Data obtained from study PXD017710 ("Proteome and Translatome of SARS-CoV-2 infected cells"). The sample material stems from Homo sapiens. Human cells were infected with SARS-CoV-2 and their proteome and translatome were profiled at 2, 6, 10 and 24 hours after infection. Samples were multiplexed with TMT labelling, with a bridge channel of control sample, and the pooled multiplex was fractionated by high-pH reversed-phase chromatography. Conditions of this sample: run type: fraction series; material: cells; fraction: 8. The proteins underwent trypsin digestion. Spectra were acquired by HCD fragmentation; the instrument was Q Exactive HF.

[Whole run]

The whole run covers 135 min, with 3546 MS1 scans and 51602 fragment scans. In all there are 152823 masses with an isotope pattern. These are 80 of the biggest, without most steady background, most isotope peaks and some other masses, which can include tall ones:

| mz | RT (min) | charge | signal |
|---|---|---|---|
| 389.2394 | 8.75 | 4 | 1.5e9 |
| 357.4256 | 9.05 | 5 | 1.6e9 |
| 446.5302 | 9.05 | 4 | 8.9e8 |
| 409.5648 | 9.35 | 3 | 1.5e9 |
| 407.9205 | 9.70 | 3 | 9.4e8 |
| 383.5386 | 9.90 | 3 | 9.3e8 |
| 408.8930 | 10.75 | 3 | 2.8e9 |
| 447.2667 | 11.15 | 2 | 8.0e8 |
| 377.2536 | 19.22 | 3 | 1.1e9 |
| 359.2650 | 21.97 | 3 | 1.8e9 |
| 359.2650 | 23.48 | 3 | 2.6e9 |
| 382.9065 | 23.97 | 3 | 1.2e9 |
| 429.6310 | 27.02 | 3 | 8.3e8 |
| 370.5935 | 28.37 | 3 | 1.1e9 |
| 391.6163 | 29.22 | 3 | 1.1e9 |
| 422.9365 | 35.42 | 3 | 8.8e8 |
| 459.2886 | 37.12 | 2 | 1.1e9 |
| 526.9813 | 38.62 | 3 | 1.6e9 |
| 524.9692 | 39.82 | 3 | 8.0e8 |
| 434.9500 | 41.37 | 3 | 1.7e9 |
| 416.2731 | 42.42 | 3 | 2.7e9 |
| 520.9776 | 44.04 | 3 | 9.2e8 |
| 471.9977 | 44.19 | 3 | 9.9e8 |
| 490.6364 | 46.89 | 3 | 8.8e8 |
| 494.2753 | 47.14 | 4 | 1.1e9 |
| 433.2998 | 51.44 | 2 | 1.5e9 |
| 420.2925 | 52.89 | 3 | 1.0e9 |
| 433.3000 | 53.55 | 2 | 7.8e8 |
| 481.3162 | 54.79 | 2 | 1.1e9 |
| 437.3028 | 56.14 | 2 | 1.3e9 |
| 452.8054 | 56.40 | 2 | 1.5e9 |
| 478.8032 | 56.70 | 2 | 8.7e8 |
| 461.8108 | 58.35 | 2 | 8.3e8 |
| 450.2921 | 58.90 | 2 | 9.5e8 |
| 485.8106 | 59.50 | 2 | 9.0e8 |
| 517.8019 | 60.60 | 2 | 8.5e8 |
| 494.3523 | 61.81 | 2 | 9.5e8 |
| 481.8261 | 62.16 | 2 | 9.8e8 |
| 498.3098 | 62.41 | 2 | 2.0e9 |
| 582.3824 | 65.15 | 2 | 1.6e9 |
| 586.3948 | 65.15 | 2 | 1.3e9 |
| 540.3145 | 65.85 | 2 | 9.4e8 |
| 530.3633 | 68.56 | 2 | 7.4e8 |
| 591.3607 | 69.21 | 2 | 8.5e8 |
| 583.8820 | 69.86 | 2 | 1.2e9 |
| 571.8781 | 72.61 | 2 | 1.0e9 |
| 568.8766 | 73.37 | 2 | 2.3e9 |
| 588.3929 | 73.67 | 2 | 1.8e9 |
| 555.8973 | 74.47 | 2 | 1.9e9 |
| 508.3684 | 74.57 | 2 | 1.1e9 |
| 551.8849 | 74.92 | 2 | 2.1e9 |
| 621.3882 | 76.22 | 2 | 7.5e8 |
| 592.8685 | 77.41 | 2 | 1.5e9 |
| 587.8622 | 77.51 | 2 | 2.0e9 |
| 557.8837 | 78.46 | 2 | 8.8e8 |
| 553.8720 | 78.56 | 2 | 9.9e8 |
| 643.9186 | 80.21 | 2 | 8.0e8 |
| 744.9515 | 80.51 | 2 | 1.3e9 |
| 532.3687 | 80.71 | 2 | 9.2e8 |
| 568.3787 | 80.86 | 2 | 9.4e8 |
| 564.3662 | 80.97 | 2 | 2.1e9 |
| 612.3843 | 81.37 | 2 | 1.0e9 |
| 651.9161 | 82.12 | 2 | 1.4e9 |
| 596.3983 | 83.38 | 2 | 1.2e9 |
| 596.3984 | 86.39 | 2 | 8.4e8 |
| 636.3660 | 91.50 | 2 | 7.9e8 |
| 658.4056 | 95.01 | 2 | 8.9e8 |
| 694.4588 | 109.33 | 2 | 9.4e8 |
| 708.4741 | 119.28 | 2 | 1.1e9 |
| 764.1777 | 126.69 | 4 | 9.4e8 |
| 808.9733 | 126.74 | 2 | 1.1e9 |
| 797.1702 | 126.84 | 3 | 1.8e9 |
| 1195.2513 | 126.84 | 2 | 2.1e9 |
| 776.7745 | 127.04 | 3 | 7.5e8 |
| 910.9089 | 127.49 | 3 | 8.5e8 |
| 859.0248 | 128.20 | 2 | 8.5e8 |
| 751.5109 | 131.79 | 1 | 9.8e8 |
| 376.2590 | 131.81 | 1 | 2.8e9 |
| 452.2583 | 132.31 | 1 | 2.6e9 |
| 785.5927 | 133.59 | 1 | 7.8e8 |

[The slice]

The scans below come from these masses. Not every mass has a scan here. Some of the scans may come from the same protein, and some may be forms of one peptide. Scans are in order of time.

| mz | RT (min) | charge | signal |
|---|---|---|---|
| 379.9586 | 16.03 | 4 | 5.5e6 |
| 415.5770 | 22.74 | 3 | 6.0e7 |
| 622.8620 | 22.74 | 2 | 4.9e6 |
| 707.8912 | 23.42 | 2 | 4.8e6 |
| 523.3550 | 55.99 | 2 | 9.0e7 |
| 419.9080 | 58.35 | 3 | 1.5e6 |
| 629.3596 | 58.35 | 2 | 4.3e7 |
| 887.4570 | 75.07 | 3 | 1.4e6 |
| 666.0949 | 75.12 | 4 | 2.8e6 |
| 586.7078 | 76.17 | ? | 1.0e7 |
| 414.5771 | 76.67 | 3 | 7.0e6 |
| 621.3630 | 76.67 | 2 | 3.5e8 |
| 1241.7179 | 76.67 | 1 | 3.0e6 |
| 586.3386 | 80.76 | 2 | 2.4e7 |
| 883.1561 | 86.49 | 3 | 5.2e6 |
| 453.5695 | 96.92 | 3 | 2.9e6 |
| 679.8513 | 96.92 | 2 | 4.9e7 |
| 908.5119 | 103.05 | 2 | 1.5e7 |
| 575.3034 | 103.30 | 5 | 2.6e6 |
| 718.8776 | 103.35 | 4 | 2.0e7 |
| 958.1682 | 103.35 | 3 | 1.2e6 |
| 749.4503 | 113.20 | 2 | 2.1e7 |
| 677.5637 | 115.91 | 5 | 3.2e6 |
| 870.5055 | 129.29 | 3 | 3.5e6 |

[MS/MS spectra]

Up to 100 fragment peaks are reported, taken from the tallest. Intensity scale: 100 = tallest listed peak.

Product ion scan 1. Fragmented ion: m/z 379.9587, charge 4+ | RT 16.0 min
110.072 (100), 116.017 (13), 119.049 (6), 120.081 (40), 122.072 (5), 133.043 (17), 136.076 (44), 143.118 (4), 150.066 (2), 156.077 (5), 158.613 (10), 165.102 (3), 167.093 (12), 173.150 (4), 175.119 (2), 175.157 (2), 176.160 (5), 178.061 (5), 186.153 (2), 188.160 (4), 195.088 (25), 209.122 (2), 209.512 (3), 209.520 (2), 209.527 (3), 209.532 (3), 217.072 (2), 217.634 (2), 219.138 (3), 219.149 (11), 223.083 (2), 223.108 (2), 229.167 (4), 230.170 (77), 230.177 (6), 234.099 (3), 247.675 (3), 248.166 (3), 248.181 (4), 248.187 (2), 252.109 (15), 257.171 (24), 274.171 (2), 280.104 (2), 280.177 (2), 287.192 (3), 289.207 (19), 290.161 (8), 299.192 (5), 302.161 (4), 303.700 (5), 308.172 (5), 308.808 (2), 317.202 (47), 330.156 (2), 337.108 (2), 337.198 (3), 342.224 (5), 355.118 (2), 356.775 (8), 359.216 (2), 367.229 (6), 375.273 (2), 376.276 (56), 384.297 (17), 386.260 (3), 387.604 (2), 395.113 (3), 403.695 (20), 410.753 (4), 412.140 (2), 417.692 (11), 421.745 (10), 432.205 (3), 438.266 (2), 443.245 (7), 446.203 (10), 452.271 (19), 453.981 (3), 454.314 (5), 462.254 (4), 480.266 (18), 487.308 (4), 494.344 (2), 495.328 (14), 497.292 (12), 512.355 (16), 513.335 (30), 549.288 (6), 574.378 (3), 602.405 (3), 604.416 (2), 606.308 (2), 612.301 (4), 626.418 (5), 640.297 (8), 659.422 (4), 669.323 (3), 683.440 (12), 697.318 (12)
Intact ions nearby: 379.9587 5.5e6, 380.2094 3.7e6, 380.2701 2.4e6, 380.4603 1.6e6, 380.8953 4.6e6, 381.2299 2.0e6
Shortlist:
1) [TMT6plex]-SYC[Carbamidomethyl]GHGIHK[TMT6plex] - firm
Source protein: Methionine aminopeptidase 1 (METAP1, P53582)
Explained peaks:
376.276  y1
513.335  y2
257.171  y2(2+)
626.418  y3
683.440  y4
342.224  y4(2+)
410.753  y5(2+)
274.171  y5(3+)
317.202  b1
480.266  b2
640.297  b3
697.318  b4
417.692  b5(2+)
446.203  b6(2+)
462.254  b2-H2O
289.207  a1
452.271  a2
612.301  a3
669.323  a4
167.093  int(GH-CO)
195.088  int(GH)
252.109  int(GHG)
308.172  int(HGI)
355.118  int(C[Carbamidomethyl]GH)
412.140  int(C[Carbamidomethyl]GHG)
110.072  immonium H
133.043  immonium C(cam)
136.076  immonium Y
230.170  tag ion

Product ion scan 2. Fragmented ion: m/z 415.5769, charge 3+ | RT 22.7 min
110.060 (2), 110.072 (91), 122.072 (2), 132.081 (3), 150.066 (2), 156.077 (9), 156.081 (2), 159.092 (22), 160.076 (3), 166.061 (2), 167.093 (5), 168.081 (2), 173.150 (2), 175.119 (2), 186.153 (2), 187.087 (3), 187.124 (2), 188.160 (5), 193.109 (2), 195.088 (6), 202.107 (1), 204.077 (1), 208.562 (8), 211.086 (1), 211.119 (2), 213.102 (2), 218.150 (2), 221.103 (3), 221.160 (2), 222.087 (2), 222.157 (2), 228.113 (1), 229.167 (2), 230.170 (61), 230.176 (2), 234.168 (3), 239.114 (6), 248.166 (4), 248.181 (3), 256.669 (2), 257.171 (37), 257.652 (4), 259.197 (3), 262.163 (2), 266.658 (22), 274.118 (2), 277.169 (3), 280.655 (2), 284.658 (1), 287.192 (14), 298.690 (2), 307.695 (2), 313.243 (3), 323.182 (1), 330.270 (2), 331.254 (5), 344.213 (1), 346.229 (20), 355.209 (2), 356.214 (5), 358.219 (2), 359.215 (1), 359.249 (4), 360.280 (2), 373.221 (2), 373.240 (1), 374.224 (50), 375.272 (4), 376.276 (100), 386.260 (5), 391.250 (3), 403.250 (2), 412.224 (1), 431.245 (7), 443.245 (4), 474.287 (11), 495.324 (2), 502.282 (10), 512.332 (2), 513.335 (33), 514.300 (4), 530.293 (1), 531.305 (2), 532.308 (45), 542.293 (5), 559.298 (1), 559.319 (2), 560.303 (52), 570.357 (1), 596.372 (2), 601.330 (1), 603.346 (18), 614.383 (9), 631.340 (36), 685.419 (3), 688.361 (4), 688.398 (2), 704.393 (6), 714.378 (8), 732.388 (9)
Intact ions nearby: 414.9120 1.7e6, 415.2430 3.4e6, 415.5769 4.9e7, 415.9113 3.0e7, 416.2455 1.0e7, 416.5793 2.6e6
Shortlist:
1) [TMT6plex]-GSWATHK[TMT6plex] - firm
Source protein: Methionine aminopeptidase 1 (METAP1, P53582)
Explained peaks:
376.276  y1
513.335  y2
257.171  y2(2+)
614.383  y3
307.695  y3(2+)
685.419  y4
287.192  b1
374.224  b2
560.303  b3
631.340  b4
732.388  b5
359.249  y1-NH3
495.324  y2-H2O
596.372  y3-H2O
298.690  y3-H2O(2+)
356.214  b2-H2O
542.293  b3-H2O
714.378  b5-H2O
259.197  a1
346.229  a2
532.308  a3
603.346  a4
704.393  a5
211.119  int(TH-CO)
221.103  int(TH-H2O)
239.114  int(TH)
274.118  int(SW)
110.072  immonium H
159.092  immonium W
230.170  tag ion

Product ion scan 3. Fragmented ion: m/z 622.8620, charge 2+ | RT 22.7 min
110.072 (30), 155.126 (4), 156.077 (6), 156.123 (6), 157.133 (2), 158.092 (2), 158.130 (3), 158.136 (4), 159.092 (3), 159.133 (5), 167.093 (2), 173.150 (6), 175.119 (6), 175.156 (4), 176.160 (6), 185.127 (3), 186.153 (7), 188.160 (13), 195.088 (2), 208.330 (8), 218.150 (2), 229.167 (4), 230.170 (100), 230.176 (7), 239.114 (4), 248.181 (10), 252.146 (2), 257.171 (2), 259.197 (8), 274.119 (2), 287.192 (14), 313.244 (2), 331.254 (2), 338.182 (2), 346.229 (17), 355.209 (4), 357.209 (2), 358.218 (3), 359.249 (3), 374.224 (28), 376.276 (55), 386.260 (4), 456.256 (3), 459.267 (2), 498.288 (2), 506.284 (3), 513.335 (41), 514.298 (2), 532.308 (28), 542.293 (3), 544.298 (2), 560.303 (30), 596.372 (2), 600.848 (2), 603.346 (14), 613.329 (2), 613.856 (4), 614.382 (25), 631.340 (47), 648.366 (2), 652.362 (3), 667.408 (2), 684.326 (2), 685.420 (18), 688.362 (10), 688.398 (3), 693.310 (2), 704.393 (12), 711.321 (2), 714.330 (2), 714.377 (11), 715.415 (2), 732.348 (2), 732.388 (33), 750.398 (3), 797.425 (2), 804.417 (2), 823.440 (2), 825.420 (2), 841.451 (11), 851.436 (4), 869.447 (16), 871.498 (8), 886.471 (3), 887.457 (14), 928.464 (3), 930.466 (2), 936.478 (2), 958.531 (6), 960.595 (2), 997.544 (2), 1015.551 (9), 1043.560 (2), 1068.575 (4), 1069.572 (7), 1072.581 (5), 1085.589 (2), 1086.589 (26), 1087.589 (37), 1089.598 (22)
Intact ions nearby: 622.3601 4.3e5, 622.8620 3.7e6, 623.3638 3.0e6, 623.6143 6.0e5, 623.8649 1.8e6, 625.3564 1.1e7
Same neutral mass as scan 2, in a different charge state and at about the same time. Recurring here: scan 2's b2, b3, b4, b5, y1, y2, y3 and y4.
Shortlist:
1) [TMT6plex]-GSWATHK[TMT6plex] - firm
Source protein: Methionine aminopeptidase 1 (METAP1, P53582)
Explained peaks:
376.276  y1
513.335  y2
614.382  y3
685.420  y4
871.498  y5
958.531  y6
287.192  b1
374.224  b2
560.303  b3
631.340  b4
732.388  b5
869.447  b6
359.249  y1-NH3
596.372  y3-H2O
667.408  y4-H2O
542.293  b3-H2O
613.329  b4-H2O
714.377  b5-H2O
851.436  b6-H2O
259.197  a1
346.229  a2
532.308  a3
603.346  a4
704.393  a5
841.451  a6
613.856  p-H2O(2+)
239.114  int(TH)
274.119  int(SW)
110.072  immonium H
159.092  immonium W
230.170  tag ion

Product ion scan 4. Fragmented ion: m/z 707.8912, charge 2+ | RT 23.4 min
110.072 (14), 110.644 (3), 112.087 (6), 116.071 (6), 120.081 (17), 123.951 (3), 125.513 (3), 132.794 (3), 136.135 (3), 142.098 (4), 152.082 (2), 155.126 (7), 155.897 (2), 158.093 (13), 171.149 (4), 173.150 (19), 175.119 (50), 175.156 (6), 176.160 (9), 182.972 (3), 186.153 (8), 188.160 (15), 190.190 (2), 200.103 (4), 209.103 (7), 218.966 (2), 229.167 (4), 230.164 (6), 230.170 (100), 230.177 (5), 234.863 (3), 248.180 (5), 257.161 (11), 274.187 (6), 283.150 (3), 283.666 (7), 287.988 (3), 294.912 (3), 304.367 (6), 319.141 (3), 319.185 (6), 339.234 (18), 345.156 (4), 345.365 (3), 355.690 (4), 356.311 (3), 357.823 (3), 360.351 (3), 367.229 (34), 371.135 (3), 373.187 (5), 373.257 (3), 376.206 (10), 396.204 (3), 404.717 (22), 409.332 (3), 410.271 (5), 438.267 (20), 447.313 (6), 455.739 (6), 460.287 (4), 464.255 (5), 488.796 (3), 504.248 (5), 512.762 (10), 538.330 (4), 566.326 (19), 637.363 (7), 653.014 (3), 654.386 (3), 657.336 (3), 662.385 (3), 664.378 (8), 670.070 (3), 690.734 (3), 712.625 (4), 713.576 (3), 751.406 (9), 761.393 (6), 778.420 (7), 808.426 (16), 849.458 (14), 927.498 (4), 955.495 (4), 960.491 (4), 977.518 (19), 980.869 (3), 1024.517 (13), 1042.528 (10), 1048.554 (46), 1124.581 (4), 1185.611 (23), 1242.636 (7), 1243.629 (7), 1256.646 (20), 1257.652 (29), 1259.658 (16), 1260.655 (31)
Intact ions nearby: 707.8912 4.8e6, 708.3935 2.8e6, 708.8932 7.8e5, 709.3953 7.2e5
Shortlist:
1) [TMT6plex]-HAQANGFSVVR - firm
Source protein: Methionine aminopeptidase 1 (METAP1, P53582)
Explained peaks:
175.119  y1
274.187  y2
373.257  y3
460.287  y4
664.378  y6
778.420  y7
849.458  y8
977.518  y9
1048.554  y10
367.229  b1
438.267  b2
566.326  b3
637.363  b4
751.406  b5
376.206  b5(2+)
808.426  b6
404.717  b6(2+)
955.495  b7
1042.528  b8
158.093  y1-NH3
257.161  y2-NH3
761.393  y7-NH3
960.491  y9-NH3
396.204  b6-NH3(2+)
1024.517  b8-H2O
512.762  b8-H2O(2+)
339.234  a1
410.271  a2
538.330  a3
927.498  a7
200.103  int(AQ)
319.141  int(NGF)
110.072  immonium H
112.087  immonium R-NH3
120.081  immonium F
230.170  tag ion

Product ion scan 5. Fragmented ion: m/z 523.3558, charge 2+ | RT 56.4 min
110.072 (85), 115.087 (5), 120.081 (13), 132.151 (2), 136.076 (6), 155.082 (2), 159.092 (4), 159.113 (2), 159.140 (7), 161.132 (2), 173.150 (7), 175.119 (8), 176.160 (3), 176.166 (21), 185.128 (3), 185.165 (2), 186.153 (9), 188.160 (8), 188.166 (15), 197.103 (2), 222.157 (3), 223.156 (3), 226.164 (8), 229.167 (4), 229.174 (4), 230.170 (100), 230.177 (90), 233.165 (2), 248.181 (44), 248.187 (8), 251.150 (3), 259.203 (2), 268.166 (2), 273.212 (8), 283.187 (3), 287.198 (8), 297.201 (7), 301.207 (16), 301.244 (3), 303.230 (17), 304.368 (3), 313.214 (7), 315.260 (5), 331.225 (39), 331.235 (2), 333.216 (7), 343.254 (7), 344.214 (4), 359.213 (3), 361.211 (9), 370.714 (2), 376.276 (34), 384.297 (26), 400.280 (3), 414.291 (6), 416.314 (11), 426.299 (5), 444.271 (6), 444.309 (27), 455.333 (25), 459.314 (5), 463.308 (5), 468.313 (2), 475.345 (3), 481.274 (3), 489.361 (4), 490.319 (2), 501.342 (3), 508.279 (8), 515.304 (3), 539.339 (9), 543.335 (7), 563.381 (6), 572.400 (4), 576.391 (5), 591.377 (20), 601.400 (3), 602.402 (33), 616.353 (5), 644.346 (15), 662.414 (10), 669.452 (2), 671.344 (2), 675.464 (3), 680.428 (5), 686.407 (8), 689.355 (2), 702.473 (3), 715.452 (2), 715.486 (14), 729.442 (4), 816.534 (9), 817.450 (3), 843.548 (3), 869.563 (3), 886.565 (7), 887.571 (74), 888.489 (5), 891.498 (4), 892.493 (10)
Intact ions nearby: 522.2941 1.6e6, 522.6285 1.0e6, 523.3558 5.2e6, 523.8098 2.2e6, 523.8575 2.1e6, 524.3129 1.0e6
Shortlist: not identified

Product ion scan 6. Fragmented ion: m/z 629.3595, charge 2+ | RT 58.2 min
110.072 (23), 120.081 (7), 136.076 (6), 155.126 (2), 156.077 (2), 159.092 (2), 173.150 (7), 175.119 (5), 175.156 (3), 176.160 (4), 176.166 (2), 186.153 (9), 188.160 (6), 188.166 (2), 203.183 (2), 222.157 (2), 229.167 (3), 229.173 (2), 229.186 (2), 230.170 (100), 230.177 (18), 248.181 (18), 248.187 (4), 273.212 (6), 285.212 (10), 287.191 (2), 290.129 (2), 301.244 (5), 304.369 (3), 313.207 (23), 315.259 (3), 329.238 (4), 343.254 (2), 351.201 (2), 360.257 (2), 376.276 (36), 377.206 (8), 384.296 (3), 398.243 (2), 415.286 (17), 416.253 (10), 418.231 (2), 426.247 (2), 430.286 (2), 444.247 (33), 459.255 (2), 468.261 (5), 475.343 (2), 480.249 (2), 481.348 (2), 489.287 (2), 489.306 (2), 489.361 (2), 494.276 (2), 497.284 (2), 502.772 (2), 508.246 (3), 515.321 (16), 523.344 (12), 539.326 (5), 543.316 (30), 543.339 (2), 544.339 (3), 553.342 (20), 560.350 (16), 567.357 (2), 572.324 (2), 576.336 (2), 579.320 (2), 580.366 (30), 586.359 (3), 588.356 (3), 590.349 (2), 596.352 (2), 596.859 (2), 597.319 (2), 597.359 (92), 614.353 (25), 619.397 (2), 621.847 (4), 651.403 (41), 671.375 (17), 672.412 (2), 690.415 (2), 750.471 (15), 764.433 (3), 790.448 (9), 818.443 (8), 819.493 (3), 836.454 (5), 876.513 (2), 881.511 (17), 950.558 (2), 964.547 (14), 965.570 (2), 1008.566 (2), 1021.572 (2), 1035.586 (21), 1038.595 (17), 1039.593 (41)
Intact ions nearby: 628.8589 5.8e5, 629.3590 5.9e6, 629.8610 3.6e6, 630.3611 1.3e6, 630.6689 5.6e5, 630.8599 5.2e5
Shortlist:
1) [TMT6plex]-M[Oxidation]MVAGFK[TMT6plex] - firm
Source protein: Heterogeneous nuclear ribonucleoprotein U (HNRNPU, Q00839)
Explained peaks:
376.276  y1
523.344  y2
580.366  y3
651.403  y4
750.471  y5
881.511  y6
377.206  b1
508.246  b2
444.247  b2-CH4SO
543.316  b3-CH4SO
614.353  b4-CH4SO
671.375  b5-CH4SO
818.443  b6-CH4SO
480.249  a2
579.320  a3
597.359  p-CH4SO(2+)
120.081  immonium F
230.170  tag ion

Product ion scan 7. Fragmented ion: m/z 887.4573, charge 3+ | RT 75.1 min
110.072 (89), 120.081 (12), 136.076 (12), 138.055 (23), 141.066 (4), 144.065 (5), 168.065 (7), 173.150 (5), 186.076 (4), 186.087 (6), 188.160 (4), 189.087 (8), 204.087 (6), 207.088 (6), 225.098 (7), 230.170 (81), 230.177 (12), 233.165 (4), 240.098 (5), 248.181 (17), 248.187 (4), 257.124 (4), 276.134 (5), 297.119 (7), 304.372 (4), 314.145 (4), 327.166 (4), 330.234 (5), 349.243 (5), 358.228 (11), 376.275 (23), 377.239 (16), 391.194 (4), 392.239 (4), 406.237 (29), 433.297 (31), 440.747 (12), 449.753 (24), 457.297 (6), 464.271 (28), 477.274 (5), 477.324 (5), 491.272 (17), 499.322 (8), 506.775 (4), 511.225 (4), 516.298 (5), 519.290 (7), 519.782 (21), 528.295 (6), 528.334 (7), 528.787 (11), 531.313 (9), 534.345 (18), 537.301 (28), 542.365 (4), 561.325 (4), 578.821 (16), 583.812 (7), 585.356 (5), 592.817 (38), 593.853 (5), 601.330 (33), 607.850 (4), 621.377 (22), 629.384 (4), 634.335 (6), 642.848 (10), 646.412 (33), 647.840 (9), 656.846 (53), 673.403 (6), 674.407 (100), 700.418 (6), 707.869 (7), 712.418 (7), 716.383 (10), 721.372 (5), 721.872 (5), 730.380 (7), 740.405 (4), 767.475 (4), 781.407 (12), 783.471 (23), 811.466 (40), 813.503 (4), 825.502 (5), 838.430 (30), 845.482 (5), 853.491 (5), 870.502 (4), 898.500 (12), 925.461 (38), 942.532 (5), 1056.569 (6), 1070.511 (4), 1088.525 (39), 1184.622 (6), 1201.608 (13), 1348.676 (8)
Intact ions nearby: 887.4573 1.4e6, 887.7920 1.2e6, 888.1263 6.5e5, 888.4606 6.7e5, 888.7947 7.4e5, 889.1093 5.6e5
Shortlist:
1) [TMT6plex]-FSPIHSTGQQFIYSGC[Carbamidomethyl]STGK[TMT6plex] - firm
Source protein: DDB1- and CUL4-associated factor 11 (DCAF11, Q8TEB1)
Explained peaks:
376.275  y1
433.297  y2
534.345  y3
621.377  y4
781.407  y5
838.430  y6
925.461  y7
1088.525  y8
1201.608  y9
1348.676  y10
377.239  b1
464.271  b2
561.325  b3
674.407  b4
811.466  b5
406.237  b5(2+)
898.500  b6
449.753  b6(2+)
1056.569  b8
528.787  b8(2+)
1184.622  b9
592.817  b9(2+)
656.846  b10(2+)
730.380  b11(2+)
1070.511  y8-H2O
440.747  b6-H2O(2+)
491.272  b7-H2O(2+)
519.782  b8-H2O(2+)
583.812  b9-H2O(2+)
647.840  b10-H2O(2+)
721.372  b11-H2O(2+)
721.872  b11-NH3(2+)
349.243  a1
646.412  a4
783.471  a5
870.502  a6
186.087  int(GQ)
189.087  int(ST)
207.088  int(HS-H2O)
225.098  int(HS)
257.124  int(QQ)
276.134  int(QF)
314.145  int(GQQ)
110.072  immonium H
120.081  immonium F
136.076  immonium Y
230.170  tag ion

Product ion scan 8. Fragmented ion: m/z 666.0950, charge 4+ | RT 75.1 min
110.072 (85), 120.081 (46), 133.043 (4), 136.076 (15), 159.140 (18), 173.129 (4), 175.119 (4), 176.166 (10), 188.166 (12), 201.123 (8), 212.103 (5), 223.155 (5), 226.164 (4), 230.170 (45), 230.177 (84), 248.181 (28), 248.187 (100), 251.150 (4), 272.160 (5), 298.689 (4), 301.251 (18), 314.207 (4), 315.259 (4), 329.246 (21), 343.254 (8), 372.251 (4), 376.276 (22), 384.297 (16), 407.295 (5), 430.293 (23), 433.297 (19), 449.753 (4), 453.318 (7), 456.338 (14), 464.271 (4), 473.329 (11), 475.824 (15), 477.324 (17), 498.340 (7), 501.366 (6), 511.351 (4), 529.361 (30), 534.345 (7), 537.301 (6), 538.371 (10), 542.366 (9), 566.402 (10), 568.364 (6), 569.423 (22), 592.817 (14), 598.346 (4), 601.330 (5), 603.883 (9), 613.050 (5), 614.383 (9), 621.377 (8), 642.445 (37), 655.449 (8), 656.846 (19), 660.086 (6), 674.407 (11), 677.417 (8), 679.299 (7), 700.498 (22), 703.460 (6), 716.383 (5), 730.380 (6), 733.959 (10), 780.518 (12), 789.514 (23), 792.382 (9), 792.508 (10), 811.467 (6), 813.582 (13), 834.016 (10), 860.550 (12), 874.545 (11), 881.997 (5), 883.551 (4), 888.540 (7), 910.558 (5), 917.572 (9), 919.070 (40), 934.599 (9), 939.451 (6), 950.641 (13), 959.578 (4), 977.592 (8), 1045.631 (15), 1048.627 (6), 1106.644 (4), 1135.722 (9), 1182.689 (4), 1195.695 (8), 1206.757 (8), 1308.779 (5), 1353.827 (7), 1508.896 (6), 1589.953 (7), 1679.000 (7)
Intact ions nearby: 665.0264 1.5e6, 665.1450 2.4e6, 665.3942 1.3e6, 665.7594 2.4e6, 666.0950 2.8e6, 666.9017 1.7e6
Shortlist:
1) [TMT6plex]-FSPIHSTGQQFIYSGC[Carbamidomethyl]STGK[TMT6plex] isolated at M+1 - firm
Source protein: DDB1- and CUL4-associated factor 11 (DCAF11, Q8TEB1)
Explained peaks:
376.276  y1
433.297  y2
534.345  y3
621.377  y4
464.271  b2
674.407  b4
811.467  b5
449.753  b6(2+)
592.817  b9(2+)
656.846  b10(2+)
730.380  b11(2+)
110.072  immonium H
120.081  immonium F
133.043  immonium C(cam)
136.076  immonium Y
230.170  tag ion

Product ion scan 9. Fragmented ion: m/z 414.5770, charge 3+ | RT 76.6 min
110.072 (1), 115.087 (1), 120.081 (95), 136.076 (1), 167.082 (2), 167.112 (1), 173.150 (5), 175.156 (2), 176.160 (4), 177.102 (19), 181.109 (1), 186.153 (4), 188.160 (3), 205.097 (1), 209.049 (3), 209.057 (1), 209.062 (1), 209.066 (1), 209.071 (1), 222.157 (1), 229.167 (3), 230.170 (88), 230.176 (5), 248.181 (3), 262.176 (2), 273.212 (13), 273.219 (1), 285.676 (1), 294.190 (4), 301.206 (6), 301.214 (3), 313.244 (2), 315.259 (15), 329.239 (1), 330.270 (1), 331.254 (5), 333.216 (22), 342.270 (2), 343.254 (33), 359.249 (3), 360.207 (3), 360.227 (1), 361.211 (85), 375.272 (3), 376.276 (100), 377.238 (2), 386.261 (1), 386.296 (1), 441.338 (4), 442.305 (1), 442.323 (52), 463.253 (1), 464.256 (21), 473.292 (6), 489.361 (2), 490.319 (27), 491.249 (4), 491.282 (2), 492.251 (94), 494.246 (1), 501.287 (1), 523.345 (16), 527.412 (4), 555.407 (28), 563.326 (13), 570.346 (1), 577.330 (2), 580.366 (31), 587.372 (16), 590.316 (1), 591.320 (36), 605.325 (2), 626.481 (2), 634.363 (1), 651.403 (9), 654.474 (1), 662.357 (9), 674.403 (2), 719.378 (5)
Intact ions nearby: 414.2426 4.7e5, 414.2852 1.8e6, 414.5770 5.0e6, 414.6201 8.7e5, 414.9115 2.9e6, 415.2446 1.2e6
Against scan 6, the neutral mass is about 16.00 Da lighter. Shared peaks include that scan's y1, y2, y3 and y4. Moved by the same mass: scan 6's b1 to 361.211, b2 to 492.251.
Shortlist:
1) [TMT6plex]-MMVAGFK[TMT6plex] - firm
Source protein: Heterogeneous nuclear ribonucleoprotein U (HNRNPU, Q00839)
Explained peaks:
376.276  y1
523.345  y2
262.176  y2(2+)
580.366  y3
651.403  y4
361.211  b1
492.251  b2
591.320  b3
662.357  b4
719.378  b5
359.249  y1-NH3
333.216  a1
464.256  a2
563.326  a3
634.363  a4
177.102  int(GF-CO)
205.097  int(GF)
120.081  immonium F
230.170  tag ion

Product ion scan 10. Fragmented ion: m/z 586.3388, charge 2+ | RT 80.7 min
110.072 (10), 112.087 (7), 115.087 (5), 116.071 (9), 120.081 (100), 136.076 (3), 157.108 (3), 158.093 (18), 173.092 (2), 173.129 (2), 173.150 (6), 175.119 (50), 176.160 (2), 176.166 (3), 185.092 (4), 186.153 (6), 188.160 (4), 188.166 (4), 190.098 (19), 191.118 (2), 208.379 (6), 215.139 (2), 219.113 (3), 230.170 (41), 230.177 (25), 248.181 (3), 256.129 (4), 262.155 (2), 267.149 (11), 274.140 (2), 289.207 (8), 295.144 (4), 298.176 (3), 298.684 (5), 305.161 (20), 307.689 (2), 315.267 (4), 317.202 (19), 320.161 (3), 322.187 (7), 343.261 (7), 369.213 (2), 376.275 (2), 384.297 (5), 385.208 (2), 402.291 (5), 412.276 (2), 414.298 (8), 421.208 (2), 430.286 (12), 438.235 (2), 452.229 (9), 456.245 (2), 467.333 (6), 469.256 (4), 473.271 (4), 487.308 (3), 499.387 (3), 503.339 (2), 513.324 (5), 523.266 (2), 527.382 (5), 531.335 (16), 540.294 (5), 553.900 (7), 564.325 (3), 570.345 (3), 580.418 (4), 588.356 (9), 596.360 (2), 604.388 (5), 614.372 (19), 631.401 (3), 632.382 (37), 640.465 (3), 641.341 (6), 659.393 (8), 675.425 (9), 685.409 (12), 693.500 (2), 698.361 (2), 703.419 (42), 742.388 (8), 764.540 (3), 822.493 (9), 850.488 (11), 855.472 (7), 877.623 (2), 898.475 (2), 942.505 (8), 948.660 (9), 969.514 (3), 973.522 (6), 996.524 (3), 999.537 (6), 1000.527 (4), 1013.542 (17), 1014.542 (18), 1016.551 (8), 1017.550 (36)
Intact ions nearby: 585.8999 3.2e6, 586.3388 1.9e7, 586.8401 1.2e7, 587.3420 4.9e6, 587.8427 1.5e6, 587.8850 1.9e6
Shortlist:
1) [TMT6plex]-SLTTAFFR - firm
Source protein: Ras-related protein Rab-27A (RAB27A, P51159) (or a close relative)
Explained peaks:
175.119  y1
322.187  y2
469.256  y3
540.294  y4
641.341  y5
742.388  y6
855.472  y7
317.202  b1
430.286  b2
531.335  b3
632.382  b4
703.419  b5
850.488  b6
157.108  y1-H2O
158.093  y1-NH3
305.161  y2-NH3
452.229  y3-NH3
523.266  y4-NH3
412.276  b2-H2O
513.324  b3-H2O
614.372  b4-H2O
685.409  b5-H2O
289.207  a1
402.291  a2
503.339  a3
604.388  a4
675.425  a5
822.493  a6
173.092  int(TA)
191.118  int(AF-CO)
215.139  int(LT)
219.113  int(AF)
256.129  int(TTA-H2O)
267.149  int(FF-CO)
274.140  int(TTA)
295.144  int(FF)
320.161  int(TAF)
421.208  int(TTAF)
112.087  immonium R-NH3
120.081  immonium F
230.170  tag ion

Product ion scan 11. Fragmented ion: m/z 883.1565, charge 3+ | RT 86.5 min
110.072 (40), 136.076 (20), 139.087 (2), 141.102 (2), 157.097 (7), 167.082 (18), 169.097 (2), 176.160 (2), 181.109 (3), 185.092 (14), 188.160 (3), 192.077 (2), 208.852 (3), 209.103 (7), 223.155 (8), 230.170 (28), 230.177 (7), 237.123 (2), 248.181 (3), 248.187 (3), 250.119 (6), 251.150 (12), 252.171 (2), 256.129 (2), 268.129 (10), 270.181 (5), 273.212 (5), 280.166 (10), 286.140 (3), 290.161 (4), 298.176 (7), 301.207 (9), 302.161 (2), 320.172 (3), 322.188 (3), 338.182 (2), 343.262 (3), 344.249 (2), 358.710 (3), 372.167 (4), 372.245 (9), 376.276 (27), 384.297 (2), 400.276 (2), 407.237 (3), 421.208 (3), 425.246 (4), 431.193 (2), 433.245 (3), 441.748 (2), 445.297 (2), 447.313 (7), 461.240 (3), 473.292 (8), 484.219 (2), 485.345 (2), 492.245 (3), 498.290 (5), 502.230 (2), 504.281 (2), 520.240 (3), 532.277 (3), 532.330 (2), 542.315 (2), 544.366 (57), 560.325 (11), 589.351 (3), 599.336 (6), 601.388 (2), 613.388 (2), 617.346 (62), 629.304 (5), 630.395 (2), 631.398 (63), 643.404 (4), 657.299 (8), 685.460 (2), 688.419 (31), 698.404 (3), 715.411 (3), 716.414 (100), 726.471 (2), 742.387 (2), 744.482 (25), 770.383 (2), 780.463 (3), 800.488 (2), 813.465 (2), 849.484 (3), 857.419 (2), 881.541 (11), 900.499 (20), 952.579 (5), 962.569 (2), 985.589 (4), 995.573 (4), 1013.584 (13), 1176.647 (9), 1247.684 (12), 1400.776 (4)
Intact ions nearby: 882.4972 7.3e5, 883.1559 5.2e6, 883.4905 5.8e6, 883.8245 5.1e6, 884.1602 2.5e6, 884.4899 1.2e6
Shortlist:
1) [TMT6plex]-AATSGVPSIYAPSTYAHLSPAK[TMT6plex] - firm
Source protein: Lipolysis-stimulated lipoprotein receptor (LSR, Q86X29)
Explained peaks:
376.276  y1
447.313  y2
544.366  y3
631.398  y4
744.482  y5
881.541  y6
952.579  y7
1400.776  y11
301.207  b1
372.245  b2
473.292  b3
560.325  b4
617.346  b5
716.414  b6
813.465  b7
900.499  b8
1013.584  b9
1176.647  b10
1247.684  b11
613.388  y4-H2O
726.471  y5-H2O
542.315  b4-H2O
599.336  b5-H2O
698.404  b6-H2O
995.573  b9-H2O
273.212  a1
344.249  a2
445.297  a3
532.330  a4
589.351  a5
688.419  a6
985.589  a9
141.102  int(AP-CO)
157.097  int(GV)
167.082  int(PS-H2O)
169.097  int(AP)
181.109  int(AH-CO)
185.092  int(PS)
209.103  int(AH)
223.155  int(HL-CO)
251.150  int(HL)
256.129  int(APS)
268.129  int(PST-H2O)
280.166  int(PSI-H2O)
286.140  int(PST)
298.176  int(PSI)
320.172  int(HLS-H2O)
322.188  int(AHL)
338.182  int(HLS)
372.167  int(YAH)
461.240  int(PSIY)
520.240  int(PSTYA)
532.277  int(PSIYA)
657.299  int(PSTYAH)
110.072  immonium H
136.076  immonium Y
230.170  tag ion

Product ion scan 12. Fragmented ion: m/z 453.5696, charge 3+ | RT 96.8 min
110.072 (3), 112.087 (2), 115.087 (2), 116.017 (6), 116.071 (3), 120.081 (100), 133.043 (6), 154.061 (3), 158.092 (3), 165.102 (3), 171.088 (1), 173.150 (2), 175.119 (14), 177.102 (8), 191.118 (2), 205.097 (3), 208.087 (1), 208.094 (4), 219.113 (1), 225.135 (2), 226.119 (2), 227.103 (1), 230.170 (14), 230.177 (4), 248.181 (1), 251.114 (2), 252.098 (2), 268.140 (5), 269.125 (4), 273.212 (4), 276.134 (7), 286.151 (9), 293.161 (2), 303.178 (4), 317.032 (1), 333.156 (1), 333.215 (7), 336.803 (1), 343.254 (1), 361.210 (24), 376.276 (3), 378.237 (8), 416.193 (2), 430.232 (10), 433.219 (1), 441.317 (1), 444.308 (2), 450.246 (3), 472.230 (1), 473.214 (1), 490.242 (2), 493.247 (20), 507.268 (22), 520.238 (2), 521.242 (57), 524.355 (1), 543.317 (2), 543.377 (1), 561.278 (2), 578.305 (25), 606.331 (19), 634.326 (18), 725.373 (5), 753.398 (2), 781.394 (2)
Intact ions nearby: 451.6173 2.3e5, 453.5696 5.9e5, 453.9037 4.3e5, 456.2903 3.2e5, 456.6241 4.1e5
Shortlist:
1) [TMT6plex]-MC[Carbamidomethyl]LFAGFQR - firm
Source protein: Heterogeneous nuclear ribonucleoprotein U (HNRNPU, Q00839)
Explained peaks:
175.119  y1
303.178  y2
450.246  y3
507.268  y4
578.305  y5
725.373  y6
361.210  b1
521.242  b2
634.326  b3
781.394  b4
158.092  y1-NH3
286.151  y2-NH3
433.219  y3-NH3
490.242  y4-NH3
561.278  y5-NH3
333.215  a1
493.247  a2
606.331  a3
753.398  a4
177.102  int(GF-CO)
191.118  int(FA-CO)
205.097  int(GF)
219.113  int(FA)
276.134  int(FQ)
333.156  int(GFQ)
112.087  immonium R-NH3
120.081  immonium F
133.043  immonium C(cam)
230.170  tag ion

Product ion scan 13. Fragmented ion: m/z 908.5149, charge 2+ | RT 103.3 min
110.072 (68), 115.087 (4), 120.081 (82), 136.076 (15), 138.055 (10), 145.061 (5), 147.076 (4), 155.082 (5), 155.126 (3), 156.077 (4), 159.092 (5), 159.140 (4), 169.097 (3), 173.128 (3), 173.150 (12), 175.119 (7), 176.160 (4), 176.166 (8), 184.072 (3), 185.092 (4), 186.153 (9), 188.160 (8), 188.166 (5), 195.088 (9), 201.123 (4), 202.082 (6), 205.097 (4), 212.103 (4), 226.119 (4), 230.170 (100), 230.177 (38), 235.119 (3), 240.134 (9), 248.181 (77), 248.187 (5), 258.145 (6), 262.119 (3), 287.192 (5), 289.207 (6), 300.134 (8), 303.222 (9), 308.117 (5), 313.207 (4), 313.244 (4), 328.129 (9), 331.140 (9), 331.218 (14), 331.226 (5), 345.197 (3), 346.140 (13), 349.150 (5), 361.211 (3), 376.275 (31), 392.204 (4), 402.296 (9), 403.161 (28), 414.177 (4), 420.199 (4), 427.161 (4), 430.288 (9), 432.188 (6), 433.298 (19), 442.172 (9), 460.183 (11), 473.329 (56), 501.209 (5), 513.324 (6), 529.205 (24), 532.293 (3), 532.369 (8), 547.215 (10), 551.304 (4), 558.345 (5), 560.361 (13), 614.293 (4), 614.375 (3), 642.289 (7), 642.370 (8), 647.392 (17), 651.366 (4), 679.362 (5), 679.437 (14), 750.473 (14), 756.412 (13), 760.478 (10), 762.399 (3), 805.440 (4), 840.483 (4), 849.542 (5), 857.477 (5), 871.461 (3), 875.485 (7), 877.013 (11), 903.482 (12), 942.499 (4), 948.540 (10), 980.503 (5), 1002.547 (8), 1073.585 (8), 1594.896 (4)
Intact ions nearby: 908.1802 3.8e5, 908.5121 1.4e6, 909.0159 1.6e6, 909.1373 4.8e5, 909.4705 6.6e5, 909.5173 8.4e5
Shortlist: no confident match

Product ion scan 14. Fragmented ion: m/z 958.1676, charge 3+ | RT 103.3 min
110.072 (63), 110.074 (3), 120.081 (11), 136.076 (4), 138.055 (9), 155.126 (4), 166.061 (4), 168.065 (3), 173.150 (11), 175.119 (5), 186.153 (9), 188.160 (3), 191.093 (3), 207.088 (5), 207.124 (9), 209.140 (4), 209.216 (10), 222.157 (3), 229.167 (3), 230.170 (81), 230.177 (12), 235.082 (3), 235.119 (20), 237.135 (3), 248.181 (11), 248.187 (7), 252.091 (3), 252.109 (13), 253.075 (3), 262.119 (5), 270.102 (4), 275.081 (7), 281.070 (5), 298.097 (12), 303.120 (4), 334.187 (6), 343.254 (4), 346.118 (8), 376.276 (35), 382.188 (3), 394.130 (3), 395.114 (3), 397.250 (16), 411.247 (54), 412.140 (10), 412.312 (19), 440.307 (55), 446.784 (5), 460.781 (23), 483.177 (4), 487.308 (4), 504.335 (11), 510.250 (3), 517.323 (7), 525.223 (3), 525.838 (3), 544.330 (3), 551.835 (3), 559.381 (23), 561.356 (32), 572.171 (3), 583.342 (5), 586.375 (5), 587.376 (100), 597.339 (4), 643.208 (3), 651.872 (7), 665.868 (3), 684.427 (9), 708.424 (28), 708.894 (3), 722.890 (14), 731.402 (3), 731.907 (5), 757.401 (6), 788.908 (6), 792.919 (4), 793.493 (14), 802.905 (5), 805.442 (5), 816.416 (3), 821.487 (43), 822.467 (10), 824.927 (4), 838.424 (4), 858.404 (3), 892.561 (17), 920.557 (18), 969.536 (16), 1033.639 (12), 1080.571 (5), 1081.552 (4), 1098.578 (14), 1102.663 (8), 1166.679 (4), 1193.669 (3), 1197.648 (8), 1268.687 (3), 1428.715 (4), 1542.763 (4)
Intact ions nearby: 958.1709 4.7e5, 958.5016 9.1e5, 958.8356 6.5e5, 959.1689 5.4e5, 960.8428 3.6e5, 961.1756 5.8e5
Shortlist:
1) [TMT6plex]-PLFPHVLC[Carbamidomethyl]HNC[Carbamidomethyl]AVEFNFGQK[TMT6plex] - firm
Source protein: Heterogeneous nuclear ribonucleoprotein U (HNRNPU, Q00839)
Explained peaks:
376.276  y1
504.335  y2
561.356  y3
708.424  y4
822.467  y5
969.536  y6
1098.578  y7
1197.648  y8
1268.687  y9
1428.715  y10
1542.763  y11
440.307  b2
587.376  b3
684.427  b4
821.487  b5
411.247  b5(2+)
920.557  b6
460.781  b6(2+)
1033.639  b7
517.323  b7(2+)
1193.669  b8
597.339  b8(2+)
665.868  b9(2+)
722.890  b10(2+)
802.905  b11(2+)
838.424  b12(2+)
487.308  y2-NH3
544.330  y3-NH3
805.442  y5-NH3
1080.571  y7-H2O
1081.552  y7-NH3
412.312  a2
559.381  a3
793.493  a5
892.561  a6
207.124  int(PH-CO)
209.140  int(HV-CO)
235.119  int(PH)
237.135  int(HV)
252.109  int(HN)
262.119  int(FN)
270.102  int(C[Carbamidomethyl]H-CO)
275.081  int(NC[Carbamidomethyl])
298.097  int(C[Carbamidomethyl]H)
334.187  int(PHV)
346.118  int(NC[Carbamidomethyl]A)
382.188  int(FPH)
412.140  int(C[Carbamidomethyl]HN)
483.177  int(HNC[Carbamidomethyl]A)
510.250  int(HVLC[Carbamidomethyl])
525.223  int(LC[Carbamidomethyl]HN)
572.171  int(C[Carbamidomethyl]HNC[Carbamidomethyl])
110.072  immonium H
120.081  immonium F
230.170  tag ion

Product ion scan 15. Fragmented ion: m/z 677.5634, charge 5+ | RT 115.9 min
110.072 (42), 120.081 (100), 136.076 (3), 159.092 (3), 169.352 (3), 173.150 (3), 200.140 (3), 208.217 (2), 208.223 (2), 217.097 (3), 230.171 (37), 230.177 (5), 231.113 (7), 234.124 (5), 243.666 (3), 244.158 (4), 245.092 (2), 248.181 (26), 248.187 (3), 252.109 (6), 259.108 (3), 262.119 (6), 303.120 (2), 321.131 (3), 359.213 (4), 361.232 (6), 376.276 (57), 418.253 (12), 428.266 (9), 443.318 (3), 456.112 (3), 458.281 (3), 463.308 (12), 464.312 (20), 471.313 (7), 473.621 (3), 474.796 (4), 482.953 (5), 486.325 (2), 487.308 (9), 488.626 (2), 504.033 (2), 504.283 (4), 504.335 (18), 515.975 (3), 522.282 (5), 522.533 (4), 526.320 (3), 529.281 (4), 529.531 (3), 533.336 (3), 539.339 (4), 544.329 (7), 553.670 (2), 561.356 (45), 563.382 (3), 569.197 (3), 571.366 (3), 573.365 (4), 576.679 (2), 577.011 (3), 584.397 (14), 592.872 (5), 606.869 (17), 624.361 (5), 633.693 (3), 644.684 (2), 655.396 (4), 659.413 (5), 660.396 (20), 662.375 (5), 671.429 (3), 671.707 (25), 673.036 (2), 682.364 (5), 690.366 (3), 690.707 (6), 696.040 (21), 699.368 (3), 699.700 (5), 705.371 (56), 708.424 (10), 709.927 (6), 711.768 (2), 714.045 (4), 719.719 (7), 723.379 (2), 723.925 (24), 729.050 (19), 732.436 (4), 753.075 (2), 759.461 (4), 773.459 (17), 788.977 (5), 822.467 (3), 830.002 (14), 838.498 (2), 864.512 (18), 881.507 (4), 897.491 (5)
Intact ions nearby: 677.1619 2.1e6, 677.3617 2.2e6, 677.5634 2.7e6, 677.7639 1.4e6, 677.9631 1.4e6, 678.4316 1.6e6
Compared with scan 14, the neutral mass is about 511.30 Da heavier. Recurring here: that scan's y1, y2, y3, y4 and y5.
Shortlist:
1) [TMT6plex]-EVLAGRPLFPHVLCHNCAVEFNFGQK[TMT6plex] - firm
Source protein: Heterogeneous nuclear ribonucleoprotein U (HNRNPU, Q00839)
Explained peaks:
376.276  y1
504.335  y2
561.356  y3
708.424  y4
822.467  y5
359.213  b1
458.281  b2
571.366  b3
428.266  b6(2+)
533.336  b8(2+)
606.869  b9(2+)
655.396  b10(2+)
723.925  b11(2+)
482.953  b11(3+)
773.459  b12(2+)
515.975  b12(3+)
830.002  b13(2+)
553.670  b13(3+)
881.507  b14(2+)
633.693  b15(3+)
671.707  b16(3+)
486.325  y2-H2O
487.308  y2-NH3
244.158  y2-NH3(2+)
544.329  y3-NH3
838.498  b6-NH3
234.124  int(FN-CO)
252.109  int(HN)
262.119  int(FN)
110.072  immonium H
120.081  immonium F
230.171  tag ion

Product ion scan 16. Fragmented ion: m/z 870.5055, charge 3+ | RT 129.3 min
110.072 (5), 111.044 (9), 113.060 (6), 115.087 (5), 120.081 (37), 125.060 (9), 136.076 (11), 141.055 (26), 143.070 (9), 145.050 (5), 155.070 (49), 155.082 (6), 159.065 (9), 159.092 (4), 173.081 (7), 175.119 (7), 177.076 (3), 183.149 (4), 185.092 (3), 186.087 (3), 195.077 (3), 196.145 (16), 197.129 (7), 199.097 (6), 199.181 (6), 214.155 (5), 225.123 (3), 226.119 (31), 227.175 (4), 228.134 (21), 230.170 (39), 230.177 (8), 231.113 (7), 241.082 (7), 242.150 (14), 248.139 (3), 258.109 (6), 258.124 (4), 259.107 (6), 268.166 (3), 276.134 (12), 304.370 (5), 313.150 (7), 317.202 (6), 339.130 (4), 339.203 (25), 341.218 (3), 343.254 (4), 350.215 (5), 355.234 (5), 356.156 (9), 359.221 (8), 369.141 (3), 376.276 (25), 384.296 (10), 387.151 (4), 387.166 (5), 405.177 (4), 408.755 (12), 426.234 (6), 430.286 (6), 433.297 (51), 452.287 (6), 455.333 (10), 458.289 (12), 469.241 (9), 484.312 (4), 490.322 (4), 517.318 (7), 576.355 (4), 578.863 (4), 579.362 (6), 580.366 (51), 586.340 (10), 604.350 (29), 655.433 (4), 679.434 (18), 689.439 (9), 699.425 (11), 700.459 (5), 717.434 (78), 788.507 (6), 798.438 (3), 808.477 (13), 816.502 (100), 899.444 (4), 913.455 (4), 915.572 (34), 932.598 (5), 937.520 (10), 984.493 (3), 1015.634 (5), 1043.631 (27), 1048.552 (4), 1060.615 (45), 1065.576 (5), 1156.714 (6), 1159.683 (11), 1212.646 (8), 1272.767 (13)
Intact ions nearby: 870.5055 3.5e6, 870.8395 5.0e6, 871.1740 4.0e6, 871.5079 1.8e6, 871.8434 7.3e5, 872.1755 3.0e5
Shortlist:
1) [TMT6plex]-SLSSLVVQLLQFQEEVFGK[TMT6plex] - firm
Source protein: SWI/SNF complex subunit SMARCC2 (SMARCC2, Q8TAQ2)
Explained peaks:
376.276  y1
433.297  y2
580.366  y3
679.434  y4
808.477  y5
937.520  y6
1065.576  y7
1212.646  y8
317.202  b1
430.286  b2
517.318  b3
604.350  b4
717.434  b5
816.502  b6
915.572  b7
1043.631  b8
1156.714  b9
1048.552  y7-NH3
586.340  b4-H2O
699.425  b5-H2O
576.355  a4
689.439  a5
788.507  a6
1015.634  a8
199.181  int(LL-CO)
214.155  int(QL-CO)
227.175  int(LL)
228.134  int(VQ)
242.150  int(QL)
248.139  int(QF-CO)
258.109  int(QE)
276.134  int(QF)
341.218  int(VQL)
355.234  int(QLL)
369.141  int(QEE-H2O)
387.151  int(QEE)
387.166  int(FQE-H2O)
405.177  int(FQE)
120.081  immonium F
230.170  tag ion

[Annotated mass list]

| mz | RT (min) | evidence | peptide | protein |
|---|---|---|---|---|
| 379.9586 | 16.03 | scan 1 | [TMT6plex]-SYC[Carbamidomethyl]GHGIHK[TMT6plex] | METAP1 |
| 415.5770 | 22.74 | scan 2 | [TMT6plex]-GSWATHK[TMT6plex] | METAP1 |
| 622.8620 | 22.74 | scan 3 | [TMT6plex]-GSWATHK[TMT6plex] | METAP1 |
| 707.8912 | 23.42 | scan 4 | [TMT6plex]-HAQANGFSVVR | METAP1 |
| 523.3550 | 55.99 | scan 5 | unknown | - |
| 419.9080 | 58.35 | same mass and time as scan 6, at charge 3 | [TMT6plex]-M[Oxidation]MVAGFK[TMT6plex] | HNRNPU |
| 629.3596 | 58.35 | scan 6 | [TMT6plex]-M[Oxidation]MVAGFK[TMT6plex] | HNRNPU |
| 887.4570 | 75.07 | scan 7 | [TMT6plex]-FSPIHSTGQQFIYSGC[Carbamidomethyl]STGK[TMT6plex] | DCAF11 |
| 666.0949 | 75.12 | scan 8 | [TMT6plex]-FSPIHSTGQQFIYSGC[Carbamidomethyl]STGK[TMT6plex] isolated at M+1 | DCAF11 |
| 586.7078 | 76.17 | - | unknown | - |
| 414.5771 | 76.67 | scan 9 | [TMT6plex]-MMVAGFK[TMT6plex] | HNRNPU |
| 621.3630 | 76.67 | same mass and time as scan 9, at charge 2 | [TMT6plex]-MMVAGFK[TMT6plex] | HNRNPU |
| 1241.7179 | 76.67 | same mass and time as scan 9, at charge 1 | [TMT6plex]-MMVAGFK[TMT6plex] | HNRNPU |
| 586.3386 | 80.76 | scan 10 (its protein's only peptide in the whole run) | [TMT6plex]-SLTTAFFR | RAB27A (or a close relative) (rests on one peptide) |
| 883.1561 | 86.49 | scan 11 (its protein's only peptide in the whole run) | [TMT6plex]-AATSGVPSIYAPSTYAHLSPAK[TMT6plex] | LSR (rests on one peptide) |
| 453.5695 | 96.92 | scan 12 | [TMT6plex]-MC[Carbamidomethyl]LFAGFQR | HNRNPU |
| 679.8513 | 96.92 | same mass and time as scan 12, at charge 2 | [TMT6plex]-MC[Carbamidomethyl]LFAGFQR | HNRNPU |
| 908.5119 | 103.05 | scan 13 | unknown | - |
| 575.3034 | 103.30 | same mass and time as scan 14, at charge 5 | [TMT6plex]-PLFPHVLC[Carbamidomethyl]HNC[Carbamidomethyl]AVEFNFGQK[TMT6plex] | HNRNPU |
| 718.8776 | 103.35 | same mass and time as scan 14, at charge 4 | [TMT6plex]-PLFPHVLC[Carbamidomethyl]HNC[Carbamidomethyl]AVEFNFGQK[TMT6plex] | HNRNPU |
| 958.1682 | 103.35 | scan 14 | [TMT6plex]-PLFPHVLC[Carbamidomethyl]HNC[Carbamidomethyl]AVEFNFGQK[TMT6plex] | HNRNPU |
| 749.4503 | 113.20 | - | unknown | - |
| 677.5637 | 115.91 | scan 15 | [TMT6plex]-EVLAGRPLFPHVLCHNCAVEFNFGQK[TMT6plex] | HNRNPU |
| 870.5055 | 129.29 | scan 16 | [TMT6plex]-SLSSLVVQLLQFQEEVFGK[TMT6plex] | SMARCC2 |

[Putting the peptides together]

- Scans 1, 2, 3 and 4: 3 peptides of Methionine aminopeptidase 1 (METAP1, P53582). These scans cover residues 43-49 and 279-298 of its 386 residues.
- Scans 6, 9, 12, 14 and 15: 4 peptides of Heterogeneous nuclear ribonucleoprotein U (HNRNPU, Q00839). These scans cover residues 437-462, 537-543 and 593-601 of its 825 residues.